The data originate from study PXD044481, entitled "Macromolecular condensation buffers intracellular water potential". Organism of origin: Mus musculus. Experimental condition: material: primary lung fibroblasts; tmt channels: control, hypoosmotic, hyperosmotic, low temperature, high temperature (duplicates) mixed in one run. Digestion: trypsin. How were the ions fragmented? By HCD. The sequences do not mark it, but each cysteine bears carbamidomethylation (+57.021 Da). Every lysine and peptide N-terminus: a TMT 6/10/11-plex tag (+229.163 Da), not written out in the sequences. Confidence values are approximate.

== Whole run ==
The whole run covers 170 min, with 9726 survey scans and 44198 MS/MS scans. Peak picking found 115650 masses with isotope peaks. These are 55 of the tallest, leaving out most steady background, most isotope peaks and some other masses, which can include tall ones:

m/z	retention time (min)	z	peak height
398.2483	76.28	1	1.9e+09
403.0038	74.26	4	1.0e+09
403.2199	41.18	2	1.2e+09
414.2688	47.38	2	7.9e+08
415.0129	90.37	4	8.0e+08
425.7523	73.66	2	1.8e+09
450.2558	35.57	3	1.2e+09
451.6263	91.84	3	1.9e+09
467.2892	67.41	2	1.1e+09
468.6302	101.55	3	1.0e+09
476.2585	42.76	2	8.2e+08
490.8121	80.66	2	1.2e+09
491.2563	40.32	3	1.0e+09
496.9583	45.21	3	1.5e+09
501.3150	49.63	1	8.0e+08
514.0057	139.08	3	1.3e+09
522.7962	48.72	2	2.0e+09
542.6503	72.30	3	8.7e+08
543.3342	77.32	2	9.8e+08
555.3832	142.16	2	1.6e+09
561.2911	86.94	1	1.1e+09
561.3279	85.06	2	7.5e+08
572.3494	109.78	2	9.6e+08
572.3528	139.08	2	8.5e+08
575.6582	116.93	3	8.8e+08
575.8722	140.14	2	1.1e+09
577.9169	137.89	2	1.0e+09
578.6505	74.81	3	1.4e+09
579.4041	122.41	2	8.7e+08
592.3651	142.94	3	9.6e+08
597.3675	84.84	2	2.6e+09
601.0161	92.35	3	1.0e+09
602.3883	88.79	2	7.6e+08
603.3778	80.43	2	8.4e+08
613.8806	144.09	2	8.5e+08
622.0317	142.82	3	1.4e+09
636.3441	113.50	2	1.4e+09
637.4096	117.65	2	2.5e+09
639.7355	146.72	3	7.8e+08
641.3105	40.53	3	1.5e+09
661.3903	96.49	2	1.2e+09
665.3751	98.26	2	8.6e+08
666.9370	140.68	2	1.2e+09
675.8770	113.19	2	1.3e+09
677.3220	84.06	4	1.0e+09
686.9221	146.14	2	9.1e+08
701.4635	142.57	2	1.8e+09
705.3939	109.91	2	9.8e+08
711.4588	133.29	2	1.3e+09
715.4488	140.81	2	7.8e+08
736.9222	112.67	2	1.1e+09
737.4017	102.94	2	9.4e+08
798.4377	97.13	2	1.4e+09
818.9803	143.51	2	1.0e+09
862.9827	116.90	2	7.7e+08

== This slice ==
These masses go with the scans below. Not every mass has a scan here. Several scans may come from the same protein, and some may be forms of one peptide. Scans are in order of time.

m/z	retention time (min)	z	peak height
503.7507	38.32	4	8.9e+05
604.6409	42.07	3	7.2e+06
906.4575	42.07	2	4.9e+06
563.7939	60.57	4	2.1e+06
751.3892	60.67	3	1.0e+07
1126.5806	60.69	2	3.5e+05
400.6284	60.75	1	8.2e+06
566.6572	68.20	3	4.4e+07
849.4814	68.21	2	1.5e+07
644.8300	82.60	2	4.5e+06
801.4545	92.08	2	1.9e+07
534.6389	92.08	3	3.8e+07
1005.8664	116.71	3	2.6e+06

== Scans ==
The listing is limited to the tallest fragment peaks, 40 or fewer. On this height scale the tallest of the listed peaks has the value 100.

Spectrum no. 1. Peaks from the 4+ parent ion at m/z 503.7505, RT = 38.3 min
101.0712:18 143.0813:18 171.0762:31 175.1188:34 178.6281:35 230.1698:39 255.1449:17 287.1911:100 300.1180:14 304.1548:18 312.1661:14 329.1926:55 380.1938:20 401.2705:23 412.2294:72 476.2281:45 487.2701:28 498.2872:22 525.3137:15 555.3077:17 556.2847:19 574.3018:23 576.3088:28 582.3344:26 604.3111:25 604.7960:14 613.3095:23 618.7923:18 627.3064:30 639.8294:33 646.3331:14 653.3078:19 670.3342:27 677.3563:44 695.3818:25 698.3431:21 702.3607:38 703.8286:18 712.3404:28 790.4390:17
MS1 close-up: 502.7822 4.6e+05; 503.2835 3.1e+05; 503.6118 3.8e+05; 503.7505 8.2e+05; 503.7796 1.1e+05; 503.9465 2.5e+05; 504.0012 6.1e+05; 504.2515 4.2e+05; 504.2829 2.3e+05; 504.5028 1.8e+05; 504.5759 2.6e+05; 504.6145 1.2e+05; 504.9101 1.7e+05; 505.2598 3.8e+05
Peaks accounted for: 143.0813: P[+15.9949]G-CO internal, 171.0762: P[+15.9949]G internal, 175.1188: y(1), 230.1698: whole tag, 255.1449: y(2)-NH3, 287.1911: b(1), 300.1180: P[+15.9949]GE internal, 312.1661: y(3)-NH3, 329.1926: y(3), 380.1938: y(7)++, 412.2294: y(4)-CH4SO, 476.2281: y(4), 498.2872: b(3), 525.3137: y(5)-CH4SO, 555.3077: b(4), 582.3344: y(6)-CH4SO, 618.7923: b(11)-NH3++, 627.3064: b(11)++, 646.3331: y(6), 653.3078: b(5)-NH3, 670.3342: b(5), 695.3818: y(7)-CH4SO, 703.8286: b(13)-NH3++, 712.3404: b(13)++
Best match: GPNGDAGRP[+15.9949]GEP[+15.9949]GLM[+15.9949]GPR
Match confidence: medium

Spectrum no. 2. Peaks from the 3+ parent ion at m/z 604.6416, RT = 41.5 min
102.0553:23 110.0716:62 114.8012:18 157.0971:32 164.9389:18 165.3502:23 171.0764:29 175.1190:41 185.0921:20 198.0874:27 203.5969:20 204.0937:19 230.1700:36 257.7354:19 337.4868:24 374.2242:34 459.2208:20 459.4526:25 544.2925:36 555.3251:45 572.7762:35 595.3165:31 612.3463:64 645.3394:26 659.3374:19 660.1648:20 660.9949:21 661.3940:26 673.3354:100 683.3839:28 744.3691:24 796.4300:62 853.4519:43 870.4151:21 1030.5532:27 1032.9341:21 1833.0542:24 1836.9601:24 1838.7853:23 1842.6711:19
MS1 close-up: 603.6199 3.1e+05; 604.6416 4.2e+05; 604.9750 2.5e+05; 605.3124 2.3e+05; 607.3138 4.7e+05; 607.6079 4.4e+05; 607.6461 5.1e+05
Peaks accounted for: 102.0553: Imm-E, 157.0971: P[+15.9949]A-CO internal, 171.0764: P[+15.9949]G internal, 175.1190: y(1), 185.0921: P[+15.9949]A internal, 230.1700: whole tag, 374.2242: b(2), 544.2925: b(4), 555.3251: y(5), 595.3165: y(6)-NH3, 612.3463: y(6), 645.3394: a(5), 673.3354: b(5), 683.3839: y(7), 744.3691: b(6), 796.4300: y(8), 853.4519: y(9), 870.4151: b(8)-H2O
Best match: GSP[+15.9949]GEAGSAGP[+15.9949]AGPP[+15.9949]GLR
Match confidence: medium

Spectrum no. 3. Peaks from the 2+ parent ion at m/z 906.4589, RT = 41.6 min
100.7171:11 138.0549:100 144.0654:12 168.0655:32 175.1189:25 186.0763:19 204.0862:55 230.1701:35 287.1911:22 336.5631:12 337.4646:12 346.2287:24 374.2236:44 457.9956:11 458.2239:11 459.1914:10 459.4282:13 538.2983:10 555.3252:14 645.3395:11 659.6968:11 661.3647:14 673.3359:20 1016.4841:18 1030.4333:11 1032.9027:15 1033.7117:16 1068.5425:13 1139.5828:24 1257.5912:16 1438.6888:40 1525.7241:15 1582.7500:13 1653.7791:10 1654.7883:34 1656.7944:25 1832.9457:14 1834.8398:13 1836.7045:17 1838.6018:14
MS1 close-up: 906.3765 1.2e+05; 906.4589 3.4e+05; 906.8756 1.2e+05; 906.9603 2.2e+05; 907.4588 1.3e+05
Peaks accounted for: 175.1189: y(1), 230.1701: whole tag, 287.1911: b(1), 346.2287: a(2), 374.2236: b(2), 538.2983: y(5)-NH3, 555.3252: y(5), 645.3395: a(5), 673.3359: b(5), 1016.4841: b(10), 1068.5425: y(12), 1139.5828: y(13), 1257.5912: b(13), 1438.6888: y(16), 1525.7241: y(17)
Best match: GSP[+15.9949]GEAGSAGP[+15.9949]AGPP[+15.9949]GLR
Match confidence: very low

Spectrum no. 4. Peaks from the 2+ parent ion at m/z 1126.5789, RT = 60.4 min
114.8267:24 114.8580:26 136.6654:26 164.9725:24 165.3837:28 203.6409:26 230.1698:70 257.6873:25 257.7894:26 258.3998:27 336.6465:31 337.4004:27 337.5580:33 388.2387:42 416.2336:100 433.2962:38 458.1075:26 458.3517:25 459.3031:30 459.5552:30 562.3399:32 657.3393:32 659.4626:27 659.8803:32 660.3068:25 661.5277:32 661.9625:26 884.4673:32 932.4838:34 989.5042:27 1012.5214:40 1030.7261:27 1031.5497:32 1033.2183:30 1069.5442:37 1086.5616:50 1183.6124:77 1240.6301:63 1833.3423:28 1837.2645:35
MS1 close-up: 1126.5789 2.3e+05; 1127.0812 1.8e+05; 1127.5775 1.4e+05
Peaks accounted for: 230.1698: whole tag, 388.2387: a(2), 416.2336: b(2), 433.2962: y(2), 562.3399: y(3), 657.3393: b(5), 884.4673: b(8), 932.4838: y(7), 989.5042: y(8), 1012.5214: b(9), 1069.5442: b(10), 1086.5616: y(9), 1183.6124: y(10), 1240.6301: y(11)
Best match: GEPGSVGAQGPPGPSGEEGK
Match confidence: high

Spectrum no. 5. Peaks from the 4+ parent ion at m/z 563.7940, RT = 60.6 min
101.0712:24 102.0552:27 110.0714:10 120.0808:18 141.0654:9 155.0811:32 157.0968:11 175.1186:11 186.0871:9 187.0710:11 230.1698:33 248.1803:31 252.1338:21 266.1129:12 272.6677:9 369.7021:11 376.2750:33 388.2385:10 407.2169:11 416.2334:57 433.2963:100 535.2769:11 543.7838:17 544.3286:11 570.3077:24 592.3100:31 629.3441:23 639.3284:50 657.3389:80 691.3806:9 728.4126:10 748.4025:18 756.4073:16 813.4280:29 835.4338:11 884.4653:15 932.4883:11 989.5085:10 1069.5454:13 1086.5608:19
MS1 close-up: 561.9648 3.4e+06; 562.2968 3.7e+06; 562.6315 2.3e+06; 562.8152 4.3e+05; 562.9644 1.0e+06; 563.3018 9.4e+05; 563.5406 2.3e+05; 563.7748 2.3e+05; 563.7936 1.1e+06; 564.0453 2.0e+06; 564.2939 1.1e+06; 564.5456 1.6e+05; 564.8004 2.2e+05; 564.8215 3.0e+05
Same neutral mass as scan 4, at another charge and at about the same time. Recurring here: that scan's b(2), b(5), b(8), b(10), y(2), y(7), y(8) and y(9).
Peaks accounted for: 101.0712: Imm-Q, 102.0552: Imm-E, 155.0811: PG internal, 157.0968: VG internal, 186.0871: QG internal, 187.0710: GE internal, 230.1698: whole tag, 252.1338: GPP internal, 272.6677: y(3)-H2O++, 376.2750: y(1), 388.2385: a(2), 416.2334: b(2), 433.2963: y(2), 543.7838: y(9)++, 544.3286: y(3)-H2O, 570.3077: b(4), 592.3100: y(10)++, 629.3441: a(5), 639.3284: b(5)-H2O, 657.3389: b(5), 691.3806: y(4), 728.4126: a(6), 748.4025: y(5), 756.4073: b(6), 813.4280: b(7), 835.4338: y(6), 884.4653: b(8), 932.4883: y(7), 989.5085: y(8), 1069.5454: b(10), 1086.5608: y(9)
Best match: GEPGSVGAQGPPGPSGEEGK
Match confidence: high

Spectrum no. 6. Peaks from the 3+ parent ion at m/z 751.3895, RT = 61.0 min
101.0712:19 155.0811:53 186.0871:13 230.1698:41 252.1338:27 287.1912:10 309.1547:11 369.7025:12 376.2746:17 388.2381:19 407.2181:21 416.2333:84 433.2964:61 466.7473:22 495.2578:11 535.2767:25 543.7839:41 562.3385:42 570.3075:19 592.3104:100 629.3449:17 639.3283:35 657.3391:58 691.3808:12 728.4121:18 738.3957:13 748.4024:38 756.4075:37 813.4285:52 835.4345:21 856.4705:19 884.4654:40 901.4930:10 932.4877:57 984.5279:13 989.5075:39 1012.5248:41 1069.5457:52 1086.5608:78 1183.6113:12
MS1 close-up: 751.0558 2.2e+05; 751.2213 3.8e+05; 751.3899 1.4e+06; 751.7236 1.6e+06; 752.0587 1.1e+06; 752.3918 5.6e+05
The same neutral mass as scan 5, at another charge and at about the same time. The peaks in common include scan 5's y(4), y(5), y(6), y(7), y(8), y(9), y(9)++ and y(10)++.
Peaks accounted for: 101.0712: Imm-Q, 155.0811: PG internal, 186.0871: QG internal, 230.1698: whole tag, 252.1338: GPP internal, 287.1912: b(1), 309.1547: GPPG internal, 376.2746: y(1), 388.2381: a(2), 416.2333: b(2), 433.2964: y(2), 466.7473: y(7)++, 495.2578: y(8)++, 543.7839: y(9)++, 562.3385: y(3), 570.3075: b(4), 592.3104: y(10)++, 629.3449: a(5), 639.3283: b(5)-H2O, 657.3391: b(5), 691.3808: y(4), 728.4121: a(6), 738.3957: b(6)-H2O, 748.4024: y(5), 756.4075: b(6), 813.4285: b(7), 835.4345: y(6), 856.4705: a(8), 884.4654: b(8), 932.4877: y(7), 984.5279: a(9), 989.5075: y(8), 1012.5248: b(9), 1069.5457: b(10), 1086.5608: y(9), 1183.6113: y(10)
Best match: GEPGSVGAQGPPGPSGEEGK
Match confidence: high

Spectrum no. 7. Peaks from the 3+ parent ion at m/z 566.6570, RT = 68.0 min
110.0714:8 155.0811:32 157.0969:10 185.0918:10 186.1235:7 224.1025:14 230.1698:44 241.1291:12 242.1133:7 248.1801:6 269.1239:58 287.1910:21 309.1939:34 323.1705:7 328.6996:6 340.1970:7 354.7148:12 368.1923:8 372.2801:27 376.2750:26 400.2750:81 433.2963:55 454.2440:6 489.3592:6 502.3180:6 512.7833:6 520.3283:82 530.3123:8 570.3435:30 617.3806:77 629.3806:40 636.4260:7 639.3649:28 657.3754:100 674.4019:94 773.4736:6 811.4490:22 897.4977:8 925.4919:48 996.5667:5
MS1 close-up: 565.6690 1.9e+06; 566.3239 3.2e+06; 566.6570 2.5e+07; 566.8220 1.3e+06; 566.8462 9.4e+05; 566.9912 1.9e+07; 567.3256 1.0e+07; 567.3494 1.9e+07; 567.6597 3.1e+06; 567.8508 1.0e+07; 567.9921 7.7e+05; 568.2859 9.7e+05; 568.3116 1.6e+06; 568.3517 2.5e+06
Peaks accounted for: 155.0811: PG internal, 157.0969: VG internal, 185.0918: SP internal, 224.1025: GSP-H2O internal, 230.1698: whole tag, 242.1133: GSP internal, 269.1239: PGN internal, 287.1910: b(1), 309.1939: y(4)++, 328.6996: y(5)-H2O++, 368.1923: PGNV internal, 372.2801: a(2), 376.2750: y(1), 400.2750: b(2), 433.2963: y(2), 502.3180: y(3)-H2O, 512.7833: y(9)-NH3++, 520.3283: y(3), 570.3435: b(4), 617.3806: y(4), 629.3806: a(5), 639.3649: b(5)-H2O, 657.3754: b(5), 674.4019: y(5), 773.4736: y(6), 811.4490: b(7), 897.4977: a(8), 925.4919: b(8)
Best match: GLP[+15.9949]GSPGNVGPSGK
Match confidence: medium

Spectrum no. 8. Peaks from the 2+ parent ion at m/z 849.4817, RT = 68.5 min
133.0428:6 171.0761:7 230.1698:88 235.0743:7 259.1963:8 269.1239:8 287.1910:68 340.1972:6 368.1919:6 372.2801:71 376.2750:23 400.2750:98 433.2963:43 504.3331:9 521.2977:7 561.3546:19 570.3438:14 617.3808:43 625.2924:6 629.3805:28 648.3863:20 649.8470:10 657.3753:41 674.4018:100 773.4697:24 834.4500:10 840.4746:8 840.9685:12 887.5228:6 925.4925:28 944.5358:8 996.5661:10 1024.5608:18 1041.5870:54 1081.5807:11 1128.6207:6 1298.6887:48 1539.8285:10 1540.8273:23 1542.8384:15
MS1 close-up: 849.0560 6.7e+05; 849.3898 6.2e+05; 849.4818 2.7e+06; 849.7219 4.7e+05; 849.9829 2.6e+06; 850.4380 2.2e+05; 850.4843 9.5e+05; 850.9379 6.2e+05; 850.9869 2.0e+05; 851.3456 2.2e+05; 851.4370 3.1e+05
Peaks accounted for: 171.0761: P[+15.9949]G internal, 230.1698: whole tag, 259.1963: a(1), 269.1239: PGN internal, 287.1910: b(1), 368.1919: PGNV internal, 372.2801: a(2), 376.2750: y(1), 400.2750: b(2), 433.2963: y(2), 521.2977: y(9)++, 570.3438: b(4), 617.3808: y(4), 629.3805: a(5), 649.8470: y(12)++, 657.3753: b(5), 674.4018: y(5), 773.4697: y(6), 840.4746: prec-H2O++, 840.9685: prec-NH3++, 925.4925: b(8), 944.5358: y(8), 996.5661: a(9), 1024.5608: b(9), 1041.5870: y(9), 1081.5807: b(10), 1128.6207: y(10), 1298.6887: y(12)
Best match: GLP[+15.9949]GSPGNVGPSGK
Match confidence: medium

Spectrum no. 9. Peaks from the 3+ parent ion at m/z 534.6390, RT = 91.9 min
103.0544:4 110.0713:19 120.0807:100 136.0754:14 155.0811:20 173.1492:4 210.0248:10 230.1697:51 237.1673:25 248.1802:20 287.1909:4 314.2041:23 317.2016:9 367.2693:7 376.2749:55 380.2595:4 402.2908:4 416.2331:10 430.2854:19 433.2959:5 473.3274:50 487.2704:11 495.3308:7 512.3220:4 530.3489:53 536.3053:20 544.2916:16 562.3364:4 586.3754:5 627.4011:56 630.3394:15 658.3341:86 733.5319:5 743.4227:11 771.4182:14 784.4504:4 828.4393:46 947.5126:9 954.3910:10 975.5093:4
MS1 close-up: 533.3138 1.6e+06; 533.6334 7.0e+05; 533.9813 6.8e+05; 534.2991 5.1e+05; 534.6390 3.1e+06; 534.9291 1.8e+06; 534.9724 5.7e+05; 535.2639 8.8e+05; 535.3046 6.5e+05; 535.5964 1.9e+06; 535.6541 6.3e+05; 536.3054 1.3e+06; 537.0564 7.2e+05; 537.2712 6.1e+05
Peaks accounted for: 120.0807: Imm-F, 155.0811: PG internal, 230.1697: whole tag, 237.1673: y(2)++, 287.1909: b(1), 314.2041: y(4)++, 376.2749: y(1), 416.2331: b(2), 473.3274: y(2), 487.2704: b(3), 530.3489: y(3), 544.2916: b(4), 627.4011: y(4), 630.3394: a(5), 658.3341: b(5), 743.4227: a(6), 771.4182: b(6), 828.4393: b(7), 947.5126: a(8), 975.5093: b(8)
Best match: GEAGNIGFPGPK
Match confidence: high

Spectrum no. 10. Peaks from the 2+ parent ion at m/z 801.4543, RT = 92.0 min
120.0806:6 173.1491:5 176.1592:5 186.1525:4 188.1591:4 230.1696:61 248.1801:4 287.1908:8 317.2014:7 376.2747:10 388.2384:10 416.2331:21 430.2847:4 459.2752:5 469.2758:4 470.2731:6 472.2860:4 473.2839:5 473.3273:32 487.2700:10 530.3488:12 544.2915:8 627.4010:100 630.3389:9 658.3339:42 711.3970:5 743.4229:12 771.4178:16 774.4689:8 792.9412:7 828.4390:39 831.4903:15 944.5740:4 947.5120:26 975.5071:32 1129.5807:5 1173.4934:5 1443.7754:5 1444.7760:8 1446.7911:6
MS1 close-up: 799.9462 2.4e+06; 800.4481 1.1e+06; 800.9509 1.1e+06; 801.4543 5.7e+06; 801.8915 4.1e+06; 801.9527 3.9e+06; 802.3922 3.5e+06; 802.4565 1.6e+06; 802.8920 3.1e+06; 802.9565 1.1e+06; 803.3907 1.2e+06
Same neutral mass as scan 9, in a different charge state and at about the same time. Recurring here: that scan's b(5), b(6), b(7), b(8), y(1), y(2), y(3) and y(4).
Peaks accounted for: 120.0806: Imm-F, 230.1696: whole tag, 287.1908: b(1), 376.2747: y(1), 388.2384: a(2), 416.2331: b(2), 459.2752: a(3), 473.3273: y(2), 487.2700: b(3), 530.3488: y(3), 544.2915: b(4), 627.4010: y(4), 630.3389: a(5), 658.3339: b(5), 743.4229: a(6), 771.4178: b(6), 774.4689: y(5), 792.9412: prec-NH3++, 828.4390: b(7), 831.4903: y(6), 944.5740: y(7), 947.5120: a(8), 975.5071: b(8), 1129.5807: b(10)
Best match: GEAGNIGFPGPK
Match confidence: high

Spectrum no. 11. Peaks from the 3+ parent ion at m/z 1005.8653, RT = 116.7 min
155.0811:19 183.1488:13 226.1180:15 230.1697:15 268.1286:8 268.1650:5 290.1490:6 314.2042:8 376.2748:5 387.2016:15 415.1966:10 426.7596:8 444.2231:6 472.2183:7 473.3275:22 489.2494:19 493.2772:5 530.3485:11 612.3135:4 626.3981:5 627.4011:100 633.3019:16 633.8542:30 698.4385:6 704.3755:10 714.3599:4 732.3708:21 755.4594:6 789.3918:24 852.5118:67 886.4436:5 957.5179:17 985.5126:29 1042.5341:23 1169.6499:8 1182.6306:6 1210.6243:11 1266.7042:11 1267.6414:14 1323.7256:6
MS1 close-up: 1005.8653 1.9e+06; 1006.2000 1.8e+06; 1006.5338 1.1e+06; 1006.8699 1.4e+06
Peaks accounted for: 155.0811: GP internal, 226.1180: GPA internal, 230.1697: whole tag, 268.1286: GPP[+15.9949] internal, 268.1650: GPI internal, 314.2042: y(4)++, 376.2748: y(1), 415.1966: PP[+15.9949]GF internal, 426.7596: y(7)++, 472.2183: P[+15.9949]GFPG internal, 473.3275: y(2), 489.2494: b(3), 493.2772: PAGPIG internal, 530.3485: y(3), 627.4011: y(4), 633.3019: b(5), 633.8542: y(11)++, 698.4385: y(5), 704.3755: a(6), 714.3599: b(6)-H2O, 732.3708: b(6), 755.4594: y(6), 789.3918: b(7), 852.5118: y(7), 886.4436: b(8), 957.5179: a(9), 985.5126: b(9), 1042.5341: b(10), 1169.6499: y(10), 1182.6306: a(12), 1210.6243: b(12), 1266.7042: y(11), 1267.6414: b(13), 1323.7256: y(12)
Best match: GSDGSVGPVGPAGPIGSAGPP[+15.9949]GFPGAPGPK
Match confidence: medium

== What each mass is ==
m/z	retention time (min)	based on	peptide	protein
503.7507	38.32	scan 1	GPNGDAGRP[+15.9949]GEP[+15.9949]GLM[+15.9949]GPR (uncertain)	Col1a2, if the peptide is right
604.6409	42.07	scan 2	GSP[+15.9949]GEAGSAGP[+15.9949]AGPP[+15.9949]GLR (uncertain)	Col1a2, if the peptide is right
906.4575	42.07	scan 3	GSP[+15.9949]GEAGSAGP[+15.9949]AGPP[+15.9949]GLR (only a guess)	Col1a2, if the peptide is right
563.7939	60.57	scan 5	GEPGSVGAQGPPGPSGEEGK	Col1a2
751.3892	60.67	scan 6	GEPGSVGAQGPPGPSGEEGK	Col1a2
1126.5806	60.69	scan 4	GEPGSVGAQGPPGPSGEEGK	Col1a2
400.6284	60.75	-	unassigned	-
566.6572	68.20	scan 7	GLP[+15.9949]GSPGNVGPSGK (uncertain)	Col1a2, if the peptide is right
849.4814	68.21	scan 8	GLP[+15.9949]GSPGNVGPSGK (uncertain)	Col1a2, if the peptide is right
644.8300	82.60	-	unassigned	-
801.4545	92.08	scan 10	GEAGNIGFPGPK	Col1a2
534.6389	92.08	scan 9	GEAGNIGFPGPK	Col1a2
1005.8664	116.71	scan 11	GSDGSVGPVGPAGPIGSAGPP[+15.9949]GFPGAPGPK (uncertain)	Col1a2, if the peptide is right

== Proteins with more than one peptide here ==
- Scans 4, 5, 6, 9 and 10: 2 peptides of Collagen alpha-2(I) chain (Col1a2, Q01149). These scans cover residues 367-386 and 493-504 of its 1372 residues. Scans 1, 2, 3, 7, 8 and 11 may belong here too.